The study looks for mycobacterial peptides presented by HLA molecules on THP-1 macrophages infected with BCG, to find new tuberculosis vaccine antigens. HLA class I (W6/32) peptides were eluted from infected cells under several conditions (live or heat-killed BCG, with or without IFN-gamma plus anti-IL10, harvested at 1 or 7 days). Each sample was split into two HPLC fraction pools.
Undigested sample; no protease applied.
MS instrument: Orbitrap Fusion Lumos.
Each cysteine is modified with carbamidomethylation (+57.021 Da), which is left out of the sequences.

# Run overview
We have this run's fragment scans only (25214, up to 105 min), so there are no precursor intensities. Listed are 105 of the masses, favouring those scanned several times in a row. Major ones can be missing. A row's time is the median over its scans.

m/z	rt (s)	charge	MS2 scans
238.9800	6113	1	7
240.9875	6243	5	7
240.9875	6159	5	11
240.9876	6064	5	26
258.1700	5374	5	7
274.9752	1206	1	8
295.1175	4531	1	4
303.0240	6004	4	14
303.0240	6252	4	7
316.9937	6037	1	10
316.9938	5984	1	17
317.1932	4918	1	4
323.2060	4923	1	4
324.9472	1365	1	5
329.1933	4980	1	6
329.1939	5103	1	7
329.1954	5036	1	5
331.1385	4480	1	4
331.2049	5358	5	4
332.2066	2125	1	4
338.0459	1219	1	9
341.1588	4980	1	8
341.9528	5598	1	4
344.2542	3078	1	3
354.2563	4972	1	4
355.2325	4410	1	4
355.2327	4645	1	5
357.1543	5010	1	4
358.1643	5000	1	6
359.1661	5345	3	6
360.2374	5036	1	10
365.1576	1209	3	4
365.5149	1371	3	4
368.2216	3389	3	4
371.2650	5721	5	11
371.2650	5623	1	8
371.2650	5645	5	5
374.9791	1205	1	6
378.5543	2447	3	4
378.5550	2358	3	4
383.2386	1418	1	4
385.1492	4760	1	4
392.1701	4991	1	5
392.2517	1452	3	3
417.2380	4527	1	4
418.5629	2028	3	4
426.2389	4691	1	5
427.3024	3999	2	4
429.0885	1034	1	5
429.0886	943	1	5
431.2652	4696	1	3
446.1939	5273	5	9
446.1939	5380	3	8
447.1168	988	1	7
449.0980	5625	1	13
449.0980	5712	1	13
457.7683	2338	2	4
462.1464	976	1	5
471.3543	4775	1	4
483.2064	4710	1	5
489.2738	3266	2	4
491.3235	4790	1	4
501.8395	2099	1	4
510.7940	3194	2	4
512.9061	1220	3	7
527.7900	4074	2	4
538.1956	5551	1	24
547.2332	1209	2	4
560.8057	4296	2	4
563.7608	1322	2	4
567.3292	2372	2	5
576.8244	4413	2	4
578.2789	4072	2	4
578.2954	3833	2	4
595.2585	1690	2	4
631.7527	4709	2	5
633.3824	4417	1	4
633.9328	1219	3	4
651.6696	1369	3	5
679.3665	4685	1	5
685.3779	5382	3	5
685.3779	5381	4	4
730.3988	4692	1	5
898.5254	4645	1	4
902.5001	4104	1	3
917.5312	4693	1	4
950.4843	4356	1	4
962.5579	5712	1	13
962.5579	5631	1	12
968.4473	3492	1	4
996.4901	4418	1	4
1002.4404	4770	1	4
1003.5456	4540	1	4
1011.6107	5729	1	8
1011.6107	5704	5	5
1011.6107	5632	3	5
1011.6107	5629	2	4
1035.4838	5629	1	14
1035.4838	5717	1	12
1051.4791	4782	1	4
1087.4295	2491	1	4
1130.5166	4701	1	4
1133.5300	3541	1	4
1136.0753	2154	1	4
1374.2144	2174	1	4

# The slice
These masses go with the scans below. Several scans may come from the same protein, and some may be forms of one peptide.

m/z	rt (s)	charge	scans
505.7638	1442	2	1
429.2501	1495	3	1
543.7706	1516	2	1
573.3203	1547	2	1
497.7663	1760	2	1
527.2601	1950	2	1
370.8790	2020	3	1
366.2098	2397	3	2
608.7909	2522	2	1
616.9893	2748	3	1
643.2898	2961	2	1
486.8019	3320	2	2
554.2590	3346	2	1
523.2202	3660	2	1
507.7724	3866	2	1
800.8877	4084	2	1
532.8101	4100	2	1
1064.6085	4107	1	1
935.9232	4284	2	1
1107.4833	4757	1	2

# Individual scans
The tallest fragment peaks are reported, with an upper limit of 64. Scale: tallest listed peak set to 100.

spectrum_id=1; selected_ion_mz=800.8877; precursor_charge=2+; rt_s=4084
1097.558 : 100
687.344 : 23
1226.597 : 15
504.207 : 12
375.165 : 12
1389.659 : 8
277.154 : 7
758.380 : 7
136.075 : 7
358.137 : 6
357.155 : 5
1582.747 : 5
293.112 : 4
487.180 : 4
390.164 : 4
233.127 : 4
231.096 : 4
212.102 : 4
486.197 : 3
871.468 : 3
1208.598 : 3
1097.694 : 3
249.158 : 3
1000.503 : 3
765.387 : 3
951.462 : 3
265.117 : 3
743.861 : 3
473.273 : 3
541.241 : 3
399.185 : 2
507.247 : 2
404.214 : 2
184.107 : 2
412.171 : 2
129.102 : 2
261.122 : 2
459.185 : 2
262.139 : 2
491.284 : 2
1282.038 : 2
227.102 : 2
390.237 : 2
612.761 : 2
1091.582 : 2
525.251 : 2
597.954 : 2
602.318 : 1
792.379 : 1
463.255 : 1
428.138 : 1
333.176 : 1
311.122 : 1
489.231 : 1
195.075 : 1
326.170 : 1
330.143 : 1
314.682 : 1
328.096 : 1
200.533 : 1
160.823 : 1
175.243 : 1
What each peak is: y1-H2O (129.102) | Y immonium (136.075) | a2 (184.107) | b2-NH3 (195.075) | b2 (212.102) | internal EP (227.102) | internal PY-CO (233.127) | internal PY (261.122) | y2 (262.139) | internal YE-CO (265.117) | internal YE (293.112) | y3 (333.176) | b3-H2O (357.155) | b3-NH3 (358.137) | b3 (375.165) | internal PYE (390.164) | y4 (404.214) | b4-H2O (486.197) | b4-NH3 (487.180) | b4 (504.207) | internal PWAAD (541.241) | y6 (687.344) | y13^2+ (743.861) | y7 (758.380) | y8 (871.468) | y9 (1000.503) | y10 (1097.558) | y11-H2O (1208.598) | y11 (1226.597) | y12 (1389.659)
Match: NPYEPELAPWAADK (99%)

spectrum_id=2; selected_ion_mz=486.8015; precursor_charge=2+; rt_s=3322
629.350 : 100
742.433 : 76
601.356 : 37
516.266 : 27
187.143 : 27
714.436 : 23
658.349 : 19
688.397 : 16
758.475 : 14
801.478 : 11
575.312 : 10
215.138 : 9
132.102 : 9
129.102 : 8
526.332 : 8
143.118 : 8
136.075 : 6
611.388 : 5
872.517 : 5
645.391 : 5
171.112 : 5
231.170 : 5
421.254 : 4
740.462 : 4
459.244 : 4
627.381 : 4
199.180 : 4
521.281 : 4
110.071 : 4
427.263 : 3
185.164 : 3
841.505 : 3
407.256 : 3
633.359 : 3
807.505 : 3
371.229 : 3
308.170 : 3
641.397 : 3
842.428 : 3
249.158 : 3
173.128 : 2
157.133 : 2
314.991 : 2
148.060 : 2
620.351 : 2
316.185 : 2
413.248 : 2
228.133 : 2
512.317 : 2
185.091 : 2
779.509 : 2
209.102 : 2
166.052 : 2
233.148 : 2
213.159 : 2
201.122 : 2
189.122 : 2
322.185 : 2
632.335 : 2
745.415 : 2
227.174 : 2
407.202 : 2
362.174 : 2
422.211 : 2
What each peak is: H immonium (110.071) | y1 (132.102) | internal GL-CO (143.118) | internal GL (171.112) | internal LL-CO (199.180) | b2 (209.102) | y2-H2O (213.159) | internal LL (227.174) | y2 (231.170) | internal IHG (308.170) | b3 (322.185) | b8^2+ (421.254) | b4 (459.244) | b5 (516.266) | a6 (601.356) | b6 (629.350) | a7 (714.436) | b7 (742.433) | b8 (841.505)
Match: HAIHGLLVL (99%)

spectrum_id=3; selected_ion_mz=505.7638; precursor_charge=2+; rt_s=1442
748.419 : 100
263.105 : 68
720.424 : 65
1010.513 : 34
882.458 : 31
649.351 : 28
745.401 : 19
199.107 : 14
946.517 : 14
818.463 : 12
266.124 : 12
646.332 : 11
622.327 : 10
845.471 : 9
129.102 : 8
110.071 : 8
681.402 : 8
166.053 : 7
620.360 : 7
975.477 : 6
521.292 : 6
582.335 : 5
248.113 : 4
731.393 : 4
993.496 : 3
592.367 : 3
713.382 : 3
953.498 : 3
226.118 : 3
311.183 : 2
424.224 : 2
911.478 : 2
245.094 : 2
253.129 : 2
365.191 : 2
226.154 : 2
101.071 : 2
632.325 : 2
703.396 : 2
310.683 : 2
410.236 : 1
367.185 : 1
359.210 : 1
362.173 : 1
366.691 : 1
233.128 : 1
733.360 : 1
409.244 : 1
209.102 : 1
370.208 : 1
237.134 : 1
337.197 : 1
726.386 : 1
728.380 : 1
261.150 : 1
What each peak is: a2 (101.071) | H immonium (110.071) | y1 (166.053) | y2-CH4SO (199.107) | internal AH (209.102) | internal HV (237.134) | y2-H2O (245.094) | b3-H2O (248.113) | b5^2+ (261.150) | y2 (263.105) | b3 (266.124) | a4 (337.197) | y3 (362.173) | b4 (365.191) | b5 (521.292) | y5-CH4SO (582.335) | b6-NH3 (632.325) | y5 (646.332) | b6 (649.351) | y6-CH4SO (681.402) | a7 (720.424) | y6-NH3 (728.380) | b7-NH3 (731.393) | y6 (745.401) | b7 (748.419) | y7-CH4SO (818.463) | b8 (845.471) | y7 (882.458) | y8 (953.498) | p (1010.513)
Match: GAHVRQVPM[Oxidation] (99%)

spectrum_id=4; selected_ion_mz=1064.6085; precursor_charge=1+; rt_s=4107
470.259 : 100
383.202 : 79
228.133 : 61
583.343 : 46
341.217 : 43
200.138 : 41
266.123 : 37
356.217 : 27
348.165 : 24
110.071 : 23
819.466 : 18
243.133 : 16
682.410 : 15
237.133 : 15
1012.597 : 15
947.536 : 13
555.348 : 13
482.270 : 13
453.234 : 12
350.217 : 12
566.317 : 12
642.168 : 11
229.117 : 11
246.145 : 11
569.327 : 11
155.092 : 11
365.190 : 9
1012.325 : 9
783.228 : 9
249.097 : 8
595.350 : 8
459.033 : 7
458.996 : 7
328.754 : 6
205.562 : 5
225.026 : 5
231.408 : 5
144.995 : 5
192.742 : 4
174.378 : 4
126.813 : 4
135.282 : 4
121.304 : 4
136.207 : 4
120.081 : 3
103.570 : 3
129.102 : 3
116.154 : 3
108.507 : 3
What each peak is: H immonium (110.071) | a2 (200.138) | b2 (228.133) | internal VH (237.133) | internal IE (243.133) | y2 (246.145) | internal HQ (266.123) | b3 (341.217) | internal LVH (350.217) | internal IIE (356.217) | y3-H2O (365.190) | y3 (383.202) | b4-NH3 (453.234) | b4 (470.259) | y4 (482.270) | a5 (555.348) | b5-NH3 (566.317) | b5 (583.343) | y5 (595.350) | b6 (682.410) | b7 (819.466) | b8 (947.536)
Match: NIIELVHQV (99%)

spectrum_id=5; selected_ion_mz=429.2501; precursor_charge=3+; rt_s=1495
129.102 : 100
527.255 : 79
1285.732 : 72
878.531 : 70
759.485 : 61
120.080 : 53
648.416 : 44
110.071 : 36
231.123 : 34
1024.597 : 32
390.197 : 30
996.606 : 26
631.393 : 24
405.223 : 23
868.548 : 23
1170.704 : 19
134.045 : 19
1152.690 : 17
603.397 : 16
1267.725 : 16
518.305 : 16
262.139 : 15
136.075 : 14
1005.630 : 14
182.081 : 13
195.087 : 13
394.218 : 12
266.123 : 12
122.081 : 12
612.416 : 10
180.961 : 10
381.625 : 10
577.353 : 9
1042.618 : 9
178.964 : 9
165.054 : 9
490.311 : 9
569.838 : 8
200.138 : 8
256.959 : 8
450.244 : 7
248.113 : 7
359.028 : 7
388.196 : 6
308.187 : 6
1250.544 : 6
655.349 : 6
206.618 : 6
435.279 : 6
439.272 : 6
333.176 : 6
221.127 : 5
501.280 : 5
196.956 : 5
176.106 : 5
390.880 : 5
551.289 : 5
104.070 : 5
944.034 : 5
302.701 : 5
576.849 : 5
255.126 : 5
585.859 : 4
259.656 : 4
What each peak is: H immonium (110.071) | F immonium (120.080) | y1 (134.045) | internal HG (195.087) | internal AK (200.138) | a2 (221.127) | y5-H2O^2+ (255.126) | b4^2+ (259.656) | y2 (262.139) | internal HGA (266.123) | y3 (333.176) | b3-NH3 (388.196) | y4 (390.197) | internal KHGA (394.218) | b3 (405.223) | a4 (490.311) | b4-NH3 (501.280) | b4 (518.305) | y5 (527.255) | y10^2+ (569.838) | b10^2+ (576.849) | a5 (603.397) | b5 (631.393) | y6 (655.349) | b6 (759.485) | b7-H2O (878.531) | a9 (996.606) | b9 (1024.597) | b10 (1152.690) | p (1285.732)
Match: FTRILKHGAKD (99%)

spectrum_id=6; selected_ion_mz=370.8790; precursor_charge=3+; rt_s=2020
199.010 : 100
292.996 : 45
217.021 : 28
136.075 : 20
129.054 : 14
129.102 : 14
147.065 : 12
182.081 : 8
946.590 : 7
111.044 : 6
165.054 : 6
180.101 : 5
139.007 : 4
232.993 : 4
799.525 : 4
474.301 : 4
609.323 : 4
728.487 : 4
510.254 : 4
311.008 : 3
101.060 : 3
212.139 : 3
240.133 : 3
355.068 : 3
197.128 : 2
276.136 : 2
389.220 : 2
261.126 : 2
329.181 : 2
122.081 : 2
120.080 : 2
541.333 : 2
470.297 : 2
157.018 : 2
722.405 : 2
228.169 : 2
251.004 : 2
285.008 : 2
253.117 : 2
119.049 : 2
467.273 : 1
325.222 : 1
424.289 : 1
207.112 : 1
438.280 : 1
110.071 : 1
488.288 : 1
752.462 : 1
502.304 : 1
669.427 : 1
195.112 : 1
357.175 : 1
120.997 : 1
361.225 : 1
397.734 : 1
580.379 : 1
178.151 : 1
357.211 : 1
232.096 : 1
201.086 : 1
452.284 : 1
What each peak is: Y immonium (136.075) | y1 (182.081) | b3^2+ (195.112) | b2-CH4SO (197.128) | y2 (253.117) | b2 (261.126) | b3-CH4SO (325.222) | a3 (361.225) | b3 (389.220) | b4 (502.304) | y4 (510.254) | y5 (609.323) | y6 (722.405)
Match: LM[Oxidation]KIVKEAY (90%)

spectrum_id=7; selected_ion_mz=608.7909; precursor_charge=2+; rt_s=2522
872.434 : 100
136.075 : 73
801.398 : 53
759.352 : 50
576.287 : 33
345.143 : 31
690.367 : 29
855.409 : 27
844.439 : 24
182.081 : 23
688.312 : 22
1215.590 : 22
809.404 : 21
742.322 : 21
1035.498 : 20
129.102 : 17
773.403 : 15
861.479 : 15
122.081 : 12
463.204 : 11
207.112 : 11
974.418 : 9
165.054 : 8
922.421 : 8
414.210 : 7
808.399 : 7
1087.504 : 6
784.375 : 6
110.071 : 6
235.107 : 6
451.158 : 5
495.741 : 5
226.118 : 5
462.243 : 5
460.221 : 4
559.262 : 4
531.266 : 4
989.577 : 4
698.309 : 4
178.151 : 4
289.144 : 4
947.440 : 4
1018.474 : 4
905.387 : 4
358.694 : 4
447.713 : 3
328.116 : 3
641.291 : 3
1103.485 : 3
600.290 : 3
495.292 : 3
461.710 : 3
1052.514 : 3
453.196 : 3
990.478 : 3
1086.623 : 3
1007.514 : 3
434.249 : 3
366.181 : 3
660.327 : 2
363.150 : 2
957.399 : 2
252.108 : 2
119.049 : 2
What each peak is: H immonium (110.071) | Y immonium (136.075) | y1 (182.081) | internal AY-CO (207.112) | internal PQ (226.118) | internal AY (235.107) | internal NH (252.108) | y2 (345.143) | a4 (434.249) | internal PQAY (460.221) | b4 (462.243) | internal PNHN (463.204) | b5-NH3 (559.262) | b5 (576.287) | y5 (641.291) | internal PNHNPQ (688.312) | a7 (773.403) | b7-NH3 (784.375) | b7 (801.398) | a8 (844.439) | b8-NH3 (855.409) | b8 (872.434) | b9-NH3 (1018.474) | b9 (1035.498) | y9 (1103.485)
Match: LPNHNPQAYY (99%)
Likely interfering peptide: KLFEGENEHL/2 at m/z 608.31, with y6 (698.309) | b8 (947.440) | y8 (974.418) | y9 (1087.504)

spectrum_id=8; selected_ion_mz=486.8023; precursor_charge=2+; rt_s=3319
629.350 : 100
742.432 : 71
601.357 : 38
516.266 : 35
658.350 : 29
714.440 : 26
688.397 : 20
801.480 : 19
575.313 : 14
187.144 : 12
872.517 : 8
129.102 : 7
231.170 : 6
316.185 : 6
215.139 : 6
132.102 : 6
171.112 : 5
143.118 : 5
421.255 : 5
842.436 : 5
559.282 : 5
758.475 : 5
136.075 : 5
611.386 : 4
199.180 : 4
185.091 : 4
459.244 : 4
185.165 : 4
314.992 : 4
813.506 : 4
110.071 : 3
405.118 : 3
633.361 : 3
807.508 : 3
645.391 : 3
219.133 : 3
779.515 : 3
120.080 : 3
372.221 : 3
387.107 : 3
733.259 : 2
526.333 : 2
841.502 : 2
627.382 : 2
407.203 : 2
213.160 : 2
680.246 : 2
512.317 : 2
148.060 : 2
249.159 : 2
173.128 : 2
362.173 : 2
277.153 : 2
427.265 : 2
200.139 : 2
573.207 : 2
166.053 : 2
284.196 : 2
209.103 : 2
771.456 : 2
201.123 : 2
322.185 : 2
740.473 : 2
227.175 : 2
Same precursor as scan 2 and at about the same time. Shared peaks include scan 2's b4, b5, b6, b7, b8, b8^2+, y1 and y2.
What each peak is: H immonium (110.071) | y1 (132.102) | internal GL-CO (143.118) | internal GL (171.112) | internal LL-CO (199.180) | b2 (209.103) | y2-H2O (213.160) | internal LL (227.175) | y2 (231.170) | internal GLL (284.196) | b3 (322.185) | b8^2+ (421.255) | b4 (459.244) | b5 (516.266) | a6 (601.357) | b6 (629.350) | a7 (714.440) | b7 (742.432) | a8 (813.506) | b8 (841.502)
Match: HAIHGLLVL (99%)

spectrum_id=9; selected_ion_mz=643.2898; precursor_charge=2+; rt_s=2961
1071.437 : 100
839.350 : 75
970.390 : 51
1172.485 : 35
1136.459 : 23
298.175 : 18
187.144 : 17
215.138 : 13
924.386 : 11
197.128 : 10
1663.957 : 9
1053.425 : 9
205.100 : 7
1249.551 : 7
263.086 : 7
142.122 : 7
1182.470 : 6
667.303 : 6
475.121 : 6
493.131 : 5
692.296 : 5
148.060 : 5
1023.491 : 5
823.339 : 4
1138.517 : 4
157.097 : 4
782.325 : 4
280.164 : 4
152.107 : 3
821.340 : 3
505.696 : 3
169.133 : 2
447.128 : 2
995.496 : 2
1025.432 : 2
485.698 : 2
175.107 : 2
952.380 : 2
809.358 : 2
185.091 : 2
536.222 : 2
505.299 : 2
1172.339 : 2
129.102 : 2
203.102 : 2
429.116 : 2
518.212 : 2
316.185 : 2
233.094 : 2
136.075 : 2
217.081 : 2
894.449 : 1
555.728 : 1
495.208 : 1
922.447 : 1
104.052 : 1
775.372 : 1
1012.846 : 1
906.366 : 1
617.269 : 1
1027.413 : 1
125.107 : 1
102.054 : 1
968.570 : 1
What each peak is: E immonium (102.054) | M immonium (104.052) | y1 (148.060) | internal TT-CO (175.107) | internal TT-H2O (185.091) | a2 (187.144) | b2-H2O (197.128) | internal TT (203.102) | internal TM-CO (205.100) | b2 (215.138) | internal TD (217.081) | internal TM (233.094) | y2 (263.086) | b3-H2O (298.175) | b3 (316.185) | y8^2+ (485.698) | y9^2+ (536.222) | y5 (667.303) | b7 (775.372) | y6 (782.325) | y7-H2O (821.340) | y7 (839.350) | a8 (894.449) | b8 (922.447) | y8-H2O (952.380) | y8 (970.390) | a9 (995.496) | b9 (1023.491) | y9-H2O (1053.425) | y9 (1071.437) | b10 (1138.517) | y10 (1172.485)
Match: LTTMGDRFTDE (99%)

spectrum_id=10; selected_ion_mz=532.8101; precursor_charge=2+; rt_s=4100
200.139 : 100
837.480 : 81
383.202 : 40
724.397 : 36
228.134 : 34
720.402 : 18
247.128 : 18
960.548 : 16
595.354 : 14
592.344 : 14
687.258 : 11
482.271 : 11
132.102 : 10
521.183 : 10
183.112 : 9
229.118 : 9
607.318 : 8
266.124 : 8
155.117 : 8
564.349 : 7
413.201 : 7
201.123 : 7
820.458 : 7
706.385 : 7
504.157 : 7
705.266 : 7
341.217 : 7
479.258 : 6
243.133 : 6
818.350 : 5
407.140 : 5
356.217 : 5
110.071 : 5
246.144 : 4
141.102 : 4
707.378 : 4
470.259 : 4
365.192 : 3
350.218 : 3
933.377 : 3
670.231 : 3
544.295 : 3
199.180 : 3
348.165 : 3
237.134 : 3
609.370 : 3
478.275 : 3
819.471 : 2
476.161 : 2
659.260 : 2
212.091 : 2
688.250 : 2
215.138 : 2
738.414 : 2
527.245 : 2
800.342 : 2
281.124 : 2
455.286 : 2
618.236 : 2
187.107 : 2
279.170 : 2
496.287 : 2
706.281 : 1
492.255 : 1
Same neutral mass as scan 4, in a different charge state and at about the same time. Shared peaks include that scan's b2, b3, b4, b7, y2, y3, y4 and y5.
What each peak is: H immonium (110.071) | a2 (200.139) | internal IE-CO (215.138) | b2 (228.134) | y2-NH3 (229.118) | internal VH (237.134) | internal IE (243.133) | y2 (246.144) | internal HQ (266.124) | b3 (341.217) | internal LVH (350.218) | internal IIE (356.217) | y3-H2O (365.192) | y3 (383.202) | internal IELV (455.286) | b4 (470.259) | internal LVHQ (478.275) | internal ELVH (479.258) | y4 (482.271) | y5 (595.354) | y6-H2O (706.385) | y6 (724.397) | b7 (819.471) | y7-NH3 (820.458) | y7 (837.480)
Match: NIIELVHQV (99%)

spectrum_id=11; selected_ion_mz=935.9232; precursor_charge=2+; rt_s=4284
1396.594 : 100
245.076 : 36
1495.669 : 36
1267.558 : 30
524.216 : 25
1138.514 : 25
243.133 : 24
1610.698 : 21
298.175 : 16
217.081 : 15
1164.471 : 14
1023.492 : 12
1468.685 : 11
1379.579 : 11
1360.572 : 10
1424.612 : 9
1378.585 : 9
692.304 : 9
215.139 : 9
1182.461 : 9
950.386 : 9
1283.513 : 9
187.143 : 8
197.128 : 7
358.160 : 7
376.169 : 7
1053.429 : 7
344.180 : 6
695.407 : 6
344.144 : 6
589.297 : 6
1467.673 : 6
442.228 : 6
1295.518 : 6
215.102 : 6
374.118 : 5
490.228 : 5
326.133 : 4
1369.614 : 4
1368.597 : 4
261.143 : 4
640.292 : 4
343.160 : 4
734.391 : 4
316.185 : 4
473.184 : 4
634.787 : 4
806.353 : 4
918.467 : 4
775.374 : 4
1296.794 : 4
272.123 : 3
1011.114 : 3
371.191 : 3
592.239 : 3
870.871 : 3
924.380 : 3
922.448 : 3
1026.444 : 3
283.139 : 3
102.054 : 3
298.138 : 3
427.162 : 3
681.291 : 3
Compared with scan 9, the neutral mass is about 585.27 Da heavier. The peaks in common include scan 9's b2, b3, b7, b8, b9 and b10. Shifted by that mass: that scan's y7 to 1424.612 (y12 here).
What each peak is: E immonium (102.054) | a2 (187.143) | b2-H2O (197.128) | internal VD (215.102) | b2 (215.139) | internal TD (217.081) | y2-H2O (243.133) | internal DE (245.076) | y2 (261.143) | b3-H2O (298.175) | b3 (316.185) | internal EVD-H2O (326.133) | internal EVD (344.144) | y3-H2O (358.160) | internal DEE (374.118) | y3 (376.169) | internal DEEV (473.184) | b7 (775.374) | y15-NH3^2+ (870.871) | b8 (922.448) | b9 (1023.492) | b10 (1138.514) | b11 (1267.558) | a12 (1368.597) | b12-H2O (1378.585) | b12-NH3 (1379.579) | b12 (1396.594) | y12 (1424.612) | a13 (1467.673) | b13 (1495.669) | b14 (1610.698)
Match: LTTMGDRFTDEEVDEL (99%)

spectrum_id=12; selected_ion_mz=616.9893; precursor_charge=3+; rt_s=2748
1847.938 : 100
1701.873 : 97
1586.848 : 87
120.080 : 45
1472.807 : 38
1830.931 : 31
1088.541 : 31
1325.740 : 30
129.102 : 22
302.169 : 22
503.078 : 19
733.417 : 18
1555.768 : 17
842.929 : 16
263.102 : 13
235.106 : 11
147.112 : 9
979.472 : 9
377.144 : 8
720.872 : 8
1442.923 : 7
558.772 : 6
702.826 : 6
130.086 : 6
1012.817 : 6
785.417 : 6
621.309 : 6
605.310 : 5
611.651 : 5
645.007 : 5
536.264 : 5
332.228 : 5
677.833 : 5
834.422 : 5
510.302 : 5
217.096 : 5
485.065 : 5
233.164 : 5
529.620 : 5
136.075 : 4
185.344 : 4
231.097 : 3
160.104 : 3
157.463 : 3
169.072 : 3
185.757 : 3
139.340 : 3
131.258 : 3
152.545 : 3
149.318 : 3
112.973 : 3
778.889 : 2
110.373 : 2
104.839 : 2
What each peak is: F immonium (120.080) | y1-H2O (129.102) | y1-NH3 (130.086) | y1 (147.112) | a2 (235.106) | b2 (263.102) | y3 (332.228) | b3 (377.144) | y13^3+ (529.620) | b8^2+ (558.772) | b11^2+ (702.826) | y7 (733.417) | y13-NH3^2+ (785.417) | b7 (979.472) | y11 (1325.740) | y12 (1472.807) | y13 (1586.848) | y14 (1701.873)
Match: FDNFLRWHSSNLGKK (99%)

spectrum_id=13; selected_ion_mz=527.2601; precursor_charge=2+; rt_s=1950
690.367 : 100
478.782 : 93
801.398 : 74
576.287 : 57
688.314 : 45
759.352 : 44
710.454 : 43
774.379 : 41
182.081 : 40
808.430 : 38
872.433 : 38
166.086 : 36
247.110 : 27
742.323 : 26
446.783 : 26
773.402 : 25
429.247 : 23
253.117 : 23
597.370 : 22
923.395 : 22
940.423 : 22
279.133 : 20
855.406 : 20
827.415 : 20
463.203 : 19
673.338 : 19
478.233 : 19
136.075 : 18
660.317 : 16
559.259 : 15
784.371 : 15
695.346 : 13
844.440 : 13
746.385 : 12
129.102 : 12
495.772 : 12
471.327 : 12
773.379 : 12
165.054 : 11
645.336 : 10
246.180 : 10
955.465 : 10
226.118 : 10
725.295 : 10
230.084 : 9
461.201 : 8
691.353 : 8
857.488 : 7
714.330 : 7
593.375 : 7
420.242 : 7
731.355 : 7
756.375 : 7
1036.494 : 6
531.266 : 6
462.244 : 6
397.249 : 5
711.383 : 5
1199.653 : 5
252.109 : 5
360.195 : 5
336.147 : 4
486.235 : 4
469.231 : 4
Compared with scan 7, this peptide measures about 163.06 Da lighter. Recurring here: that scan's b4, b5, b7, b8 and y1. Shifted by that mass: scan 7's y5 to 478.233 (y4 here), y9 to 940.423 (y8 here).
What each peak is: Y immonium (136.075) | y1 (182.081) | y2 (253.117) | y4-NH3 (461.201) | b4 (462.244) | internal PNHN (463.203) | y4 (478.233) | b5-NH3 (559.259) | b5 (576.287) | b6 (673.338) | internal PNHNPQ (688.314) | a7 (773.402) | b7-NH3 (784.371) | b7 (801.398) | a8 (844.440) | b8-NH3 (855.406) | b8 (872.433) | y8-NH3 (923.395) | y8 (940.423)
Match: LPNHNPQAY (99%)

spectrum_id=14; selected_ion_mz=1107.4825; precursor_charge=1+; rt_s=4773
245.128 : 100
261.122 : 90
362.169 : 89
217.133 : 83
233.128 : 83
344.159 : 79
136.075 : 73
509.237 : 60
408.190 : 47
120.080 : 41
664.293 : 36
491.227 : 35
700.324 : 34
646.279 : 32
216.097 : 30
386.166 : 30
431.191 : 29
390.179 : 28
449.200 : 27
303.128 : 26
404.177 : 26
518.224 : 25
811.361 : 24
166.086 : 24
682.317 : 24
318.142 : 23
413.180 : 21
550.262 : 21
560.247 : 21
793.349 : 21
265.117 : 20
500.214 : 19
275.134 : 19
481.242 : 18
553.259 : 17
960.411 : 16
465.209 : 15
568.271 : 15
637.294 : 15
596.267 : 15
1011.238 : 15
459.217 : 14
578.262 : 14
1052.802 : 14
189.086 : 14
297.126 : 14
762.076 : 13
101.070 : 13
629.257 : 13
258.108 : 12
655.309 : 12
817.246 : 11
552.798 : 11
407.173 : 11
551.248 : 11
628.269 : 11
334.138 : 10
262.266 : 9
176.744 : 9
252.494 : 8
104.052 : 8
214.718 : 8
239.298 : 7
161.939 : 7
What each peak is: Q immonium (101.070) | M immonium (104.052) | F immonium (120.080) | Y immonium (136.075) | y1 (166.086) | a2 (217.133) | b2 (245.128) | y2 (297.126) | internal SSQ (303.128) | internal PYT-H2O (344.159) | internal PYT (362.169) | internal TSSQ (404.177) | y3-H2O (407.173) | b3 (408.190) | internal PYTS (449.200) | a4 (481.242) | b4-H2O (491.227) | b4 (509.237) | a5 (568.271) | b5-H2O (578.262) | b5 (596.267) | internal PYTSSQ (664.293) | b7-H2O (793.349) | b7 (811.361) | y8 (960.411)
Match: FPYTSSQMF (99%)

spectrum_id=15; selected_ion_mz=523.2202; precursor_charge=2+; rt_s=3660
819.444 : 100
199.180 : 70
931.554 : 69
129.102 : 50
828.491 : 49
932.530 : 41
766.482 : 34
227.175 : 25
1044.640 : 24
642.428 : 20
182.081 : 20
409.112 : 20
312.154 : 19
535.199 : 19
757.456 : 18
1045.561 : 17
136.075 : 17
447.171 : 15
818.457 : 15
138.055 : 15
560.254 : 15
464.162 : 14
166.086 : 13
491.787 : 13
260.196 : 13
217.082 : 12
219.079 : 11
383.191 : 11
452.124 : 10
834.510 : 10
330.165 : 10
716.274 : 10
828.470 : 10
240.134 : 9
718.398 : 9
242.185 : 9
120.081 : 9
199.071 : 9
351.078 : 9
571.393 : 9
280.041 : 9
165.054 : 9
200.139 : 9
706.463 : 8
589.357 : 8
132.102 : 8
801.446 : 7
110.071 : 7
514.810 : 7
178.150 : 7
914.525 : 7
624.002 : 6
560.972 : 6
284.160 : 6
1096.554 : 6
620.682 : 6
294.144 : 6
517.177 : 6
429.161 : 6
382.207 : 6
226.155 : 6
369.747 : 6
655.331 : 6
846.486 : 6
What each peak is: -
Match: unknown
Several fragments fit a peptide of similar m/z: ILTESEIKL/2 at m/z 523.31, with y1 (132.102) | b2 (227.175) | y2 (260.196) | y5 (589.357) | y6 (718.398) | y7 (819.444) | b8 (914.525) | y8 (932.530)

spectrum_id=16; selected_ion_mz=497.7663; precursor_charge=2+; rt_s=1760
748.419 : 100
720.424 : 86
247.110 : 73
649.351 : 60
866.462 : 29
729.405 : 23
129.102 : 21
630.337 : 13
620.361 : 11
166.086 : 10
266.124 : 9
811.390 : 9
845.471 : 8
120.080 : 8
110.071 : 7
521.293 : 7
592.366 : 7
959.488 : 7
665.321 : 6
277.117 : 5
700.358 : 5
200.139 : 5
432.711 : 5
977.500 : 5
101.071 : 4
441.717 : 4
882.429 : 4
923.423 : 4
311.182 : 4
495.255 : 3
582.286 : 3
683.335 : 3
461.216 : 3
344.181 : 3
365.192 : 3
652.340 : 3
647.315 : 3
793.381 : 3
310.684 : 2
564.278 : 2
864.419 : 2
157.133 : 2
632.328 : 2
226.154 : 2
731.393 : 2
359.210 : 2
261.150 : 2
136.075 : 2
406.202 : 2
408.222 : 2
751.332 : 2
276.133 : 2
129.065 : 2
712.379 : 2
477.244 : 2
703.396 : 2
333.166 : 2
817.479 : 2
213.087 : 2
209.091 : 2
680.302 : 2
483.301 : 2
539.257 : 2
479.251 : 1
Compared with scan 3, the neutral mass is about 16.00 Da lighter. The peaks in common include scan 3's b3, b4, b5, b5^2+, b6, b7 and b8. Moved by the same mass: scan 3's y2 to 247.110, y5 to 630.337, y6 to 729.405, y7 to 866.462.
What each peak is: a2 (101.071) | H immonium (110.071) | b2 (129.065) | y2 (247.110) | b5^2+ (261.150) | b3 (266.124) | b4 (365.192) | internal VRQV (483.301) | b5 (521.293) | y5 (630.337) | b6-NH3 (632.328) | b6 (649.351) | y6-NH3 (712.379) | a7 (720.424) | y6 (729.405) | b7-NH3 (731.393) | b7 (748.419) | a8 (817.479) | b8 (845.471) | y7 (866.462)
Match: GAHVRQVPM (99%)
Likely interfering peptide: LAKDHSPDL/2 at m/z 498.26, with y3 (344.181) | b6 (652.340) | y7 (811.390) | b8 (864.419) | y8 (882.429)

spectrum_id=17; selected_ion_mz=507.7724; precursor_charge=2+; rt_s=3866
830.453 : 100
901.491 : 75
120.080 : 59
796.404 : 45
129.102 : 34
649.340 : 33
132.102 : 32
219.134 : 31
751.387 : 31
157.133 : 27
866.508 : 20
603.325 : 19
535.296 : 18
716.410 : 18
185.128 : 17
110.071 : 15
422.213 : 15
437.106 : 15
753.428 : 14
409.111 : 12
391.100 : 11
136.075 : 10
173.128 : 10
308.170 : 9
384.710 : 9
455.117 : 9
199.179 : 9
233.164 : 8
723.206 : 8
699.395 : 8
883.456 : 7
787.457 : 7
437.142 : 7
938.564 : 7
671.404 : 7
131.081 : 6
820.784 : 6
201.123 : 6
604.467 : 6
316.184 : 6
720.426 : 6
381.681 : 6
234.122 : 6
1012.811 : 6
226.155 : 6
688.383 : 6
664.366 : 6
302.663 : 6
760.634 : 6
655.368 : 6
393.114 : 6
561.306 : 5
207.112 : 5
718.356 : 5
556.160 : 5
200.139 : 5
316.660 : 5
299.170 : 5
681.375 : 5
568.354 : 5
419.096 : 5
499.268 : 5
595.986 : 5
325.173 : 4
What each peak is: H immonium (110.071) | F immonium (120.080) | y1 (132.102) | y2-H2O (201.123) | y2 (219.134) | b3 (308.170) | b6-NH3^2+ (316.660) | b6^2+ (325.173) | b4 (422.213) | b5 (535.296) | b6 (649.340) | b7 (796.404)
Match: GLHNINFSL (99%)
Likely interfering peptide: IANIRMPSL/2 at m/z 507.79, with b2 (185.128) | b3 (299.170) | y3 (316.184) | b5 (568.354) | y5 (603.325) | b6 (699.395) | y6 (716.410) | y7 (830.453) | y8 (901.491)

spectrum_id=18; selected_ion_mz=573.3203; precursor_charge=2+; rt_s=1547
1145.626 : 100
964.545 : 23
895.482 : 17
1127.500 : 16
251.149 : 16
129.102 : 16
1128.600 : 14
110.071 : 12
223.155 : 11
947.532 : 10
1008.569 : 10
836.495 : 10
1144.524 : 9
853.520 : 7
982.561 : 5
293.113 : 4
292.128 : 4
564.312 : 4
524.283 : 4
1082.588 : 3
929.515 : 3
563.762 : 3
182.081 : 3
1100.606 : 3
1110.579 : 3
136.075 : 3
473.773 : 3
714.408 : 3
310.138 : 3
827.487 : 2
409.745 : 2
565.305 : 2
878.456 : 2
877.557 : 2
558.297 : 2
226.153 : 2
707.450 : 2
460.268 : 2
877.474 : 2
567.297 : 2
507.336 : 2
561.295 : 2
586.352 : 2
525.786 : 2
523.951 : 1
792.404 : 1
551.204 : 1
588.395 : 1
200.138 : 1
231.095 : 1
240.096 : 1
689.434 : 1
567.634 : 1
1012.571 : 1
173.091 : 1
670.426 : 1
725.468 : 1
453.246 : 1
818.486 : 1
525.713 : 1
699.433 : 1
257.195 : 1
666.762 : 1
What each peak is: H immonium (110.071) | Y immonium (136.075) | y1 (182.081) | a2 (223.155) | b2 (251.149) | y2-H2O (292.128) | y2-NH3 (293.113) | y2 (310.138) | b7-H2O^2+ (409.745) | b8-H2O^2+ (473.773) | b4 (507.336) | p-H2O^2+ (564.312) | b5-H2O (588.395) | b6-H2O (689.434) | b6 (707.450) | b7-H2O (818.486) | b7 (836.495) | y7-H2O (877.474) | y7-NH3 (878.456) | y7 (895.482) | b8-NH3 (947.532) | b8 (964.545) | y8 (1008.569) | p (1145.626)
Match: HLKKVTEQY (99%)

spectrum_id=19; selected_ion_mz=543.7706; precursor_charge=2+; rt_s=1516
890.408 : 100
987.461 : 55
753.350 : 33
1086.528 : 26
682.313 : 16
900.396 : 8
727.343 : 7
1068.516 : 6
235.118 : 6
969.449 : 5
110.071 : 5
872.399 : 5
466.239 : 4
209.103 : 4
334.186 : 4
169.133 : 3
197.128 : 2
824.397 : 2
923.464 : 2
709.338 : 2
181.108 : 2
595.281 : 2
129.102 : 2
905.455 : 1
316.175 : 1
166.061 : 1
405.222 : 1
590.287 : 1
What each peak is: H immonium (110.071) | a2 (169.133) | internal HA-CO (181.108) | b2 (197.128) | internal HA (209.103) | internal PH (235.118) | b3-H2O (316.175) | b3 (334.186) | b4 (405.222) | y3 (466.239) | y4 (595.281) | y5 (682.313) | y6 (753.350) | y7-H2O (872.399) | y7 (890.408) | b8 (905.455) | y8-H2O (969.449) | y8 (987.461) | p (1086.528)
Match: VPHASEQRY (99%)

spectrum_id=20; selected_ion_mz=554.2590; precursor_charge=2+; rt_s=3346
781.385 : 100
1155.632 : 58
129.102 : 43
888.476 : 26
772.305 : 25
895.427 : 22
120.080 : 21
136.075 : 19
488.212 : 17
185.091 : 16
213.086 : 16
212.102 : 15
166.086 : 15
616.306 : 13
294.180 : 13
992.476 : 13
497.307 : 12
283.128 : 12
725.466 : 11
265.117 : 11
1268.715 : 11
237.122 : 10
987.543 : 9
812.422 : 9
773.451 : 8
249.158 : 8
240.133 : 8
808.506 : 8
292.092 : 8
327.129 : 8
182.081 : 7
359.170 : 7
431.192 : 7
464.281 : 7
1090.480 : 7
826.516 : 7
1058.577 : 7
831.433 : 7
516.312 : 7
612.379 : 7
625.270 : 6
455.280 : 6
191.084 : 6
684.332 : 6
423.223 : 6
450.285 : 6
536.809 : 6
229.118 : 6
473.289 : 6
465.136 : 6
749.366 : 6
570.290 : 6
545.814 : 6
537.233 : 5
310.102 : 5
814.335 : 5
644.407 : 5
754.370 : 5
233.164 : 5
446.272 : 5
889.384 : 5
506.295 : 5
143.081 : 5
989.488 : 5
What each peak is: F immonium (120.080) | y1 (166.086) | a2 (185.091) | b2 (213.086) | y2 (294.180) | b3-NH3 (310.102) | b3 (327.129) | internal PNF (359.170) | y3 (423.223) | internal PNFE (488.212) | y4 (570.290) | internal PNFEK (616.306) | y5 (684.332) | y6 (781.385) | b7 (814.335) | y7 (895.427) | y8 (992.476)
Match: DPNPNFEKF (99%)

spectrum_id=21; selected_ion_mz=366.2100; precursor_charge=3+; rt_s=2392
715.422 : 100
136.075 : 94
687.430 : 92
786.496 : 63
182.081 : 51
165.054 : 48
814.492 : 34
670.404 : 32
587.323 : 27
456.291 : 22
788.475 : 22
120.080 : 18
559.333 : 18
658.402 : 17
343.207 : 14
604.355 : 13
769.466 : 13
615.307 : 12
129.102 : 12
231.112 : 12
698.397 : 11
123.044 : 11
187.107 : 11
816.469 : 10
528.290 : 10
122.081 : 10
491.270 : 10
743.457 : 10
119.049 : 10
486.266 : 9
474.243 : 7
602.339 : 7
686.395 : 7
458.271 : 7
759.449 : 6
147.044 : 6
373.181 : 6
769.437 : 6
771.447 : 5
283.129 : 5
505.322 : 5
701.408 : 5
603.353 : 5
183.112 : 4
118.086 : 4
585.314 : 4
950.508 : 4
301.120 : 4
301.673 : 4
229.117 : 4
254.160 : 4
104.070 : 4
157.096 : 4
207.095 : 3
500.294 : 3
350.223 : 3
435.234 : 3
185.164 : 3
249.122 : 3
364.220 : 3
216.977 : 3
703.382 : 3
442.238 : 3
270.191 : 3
What each peak is: Y immonium (136.075) | y1 (182.081) | y2 (283.129) | b5^2+ (301.673) | b8^2+ (458.271) | internal PRYG (474.243) | b4-NH3 (528.290) | b5-NH3 (585.314) | b5 (602.339) | internal PRYGLV (686.395) | a6 (687.430) | b6-NH3 (698.397) | b6 (715.422) | a7 (786.496) | b7 (814.492) | y8-H2O (950.508)
Match: KPRYGLVTY (99%)

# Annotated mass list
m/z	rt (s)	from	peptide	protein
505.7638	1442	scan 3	GAHVRQVPM[Oxidation]	PLD4
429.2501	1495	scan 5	FTRILKHGAKD	MYL12A (or a close relative)
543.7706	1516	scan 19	VPHASEQRY	NBAS
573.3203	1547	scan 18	HLKKVTEQY	CTR9
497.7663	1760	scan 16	GAHVRQVPM	PLD4
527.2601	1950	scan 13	LPNHNPQAY	ABCC10
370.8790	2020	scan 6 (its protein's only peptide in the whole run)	LM[Oxidation]KIVKEAY	THYN1 (rests on one peptide)
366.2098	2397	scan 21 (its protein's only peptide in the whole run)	KPRYGLVTY	CFB (rests on one peptide)
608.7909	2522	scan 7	LPNHNPQAYY	ABCC10
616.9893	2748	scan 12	FDNFLRWHSSNLGKK	ADAMDEC1
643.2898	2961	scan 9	LTTMGDRFTDE	MYL12A (or a close relative)
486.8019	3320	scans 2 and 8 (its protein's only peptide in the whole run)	HAIHGLLVL	SLC1A5 (rests on one peptide)
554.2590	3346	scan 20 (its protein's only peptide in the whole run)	DPNPNFEKF	TMT1A (rests on one peptide)
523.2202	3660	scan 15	no label	-
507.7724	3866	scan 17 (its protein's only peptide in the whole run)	GLHNINFSL	C5 (rests on one peptide)
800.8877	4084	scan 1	NPYEPELAPWAADK	SYK
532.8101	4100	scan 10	NIIELVHQV	SYK
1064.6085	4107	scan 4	NIIELVHQV	SYK
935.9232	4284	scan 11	LTTMGDRFTDEEVDEL	MYL12A (or a close relative)
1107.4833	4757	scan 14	FPYTSSQMF	PIAS1

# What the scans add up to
- Scans 1, 4 and 10: 2 peptides of Tyrosine-protein kinase SYK (SYK, P43405, Homo sapiens). These scans cover residues 321-334 and 470-478 of its 635 residues.
- Scans 5, 9 and 11: 3 peptides of Myosin regulatory light chain 12A (MYL12A, P19105, Homo sapiens). These scans cover residues 126-141 and 158-168 of its 171 residues. Each could also come from a close relative.
- Scans 7 and 13: 2 peptides of ATP-binding cassette sub-family C member 10 (ABCC10, Q5T3U5, Homo sapiens). These scans cover residues 577-586 of its 1492 residues.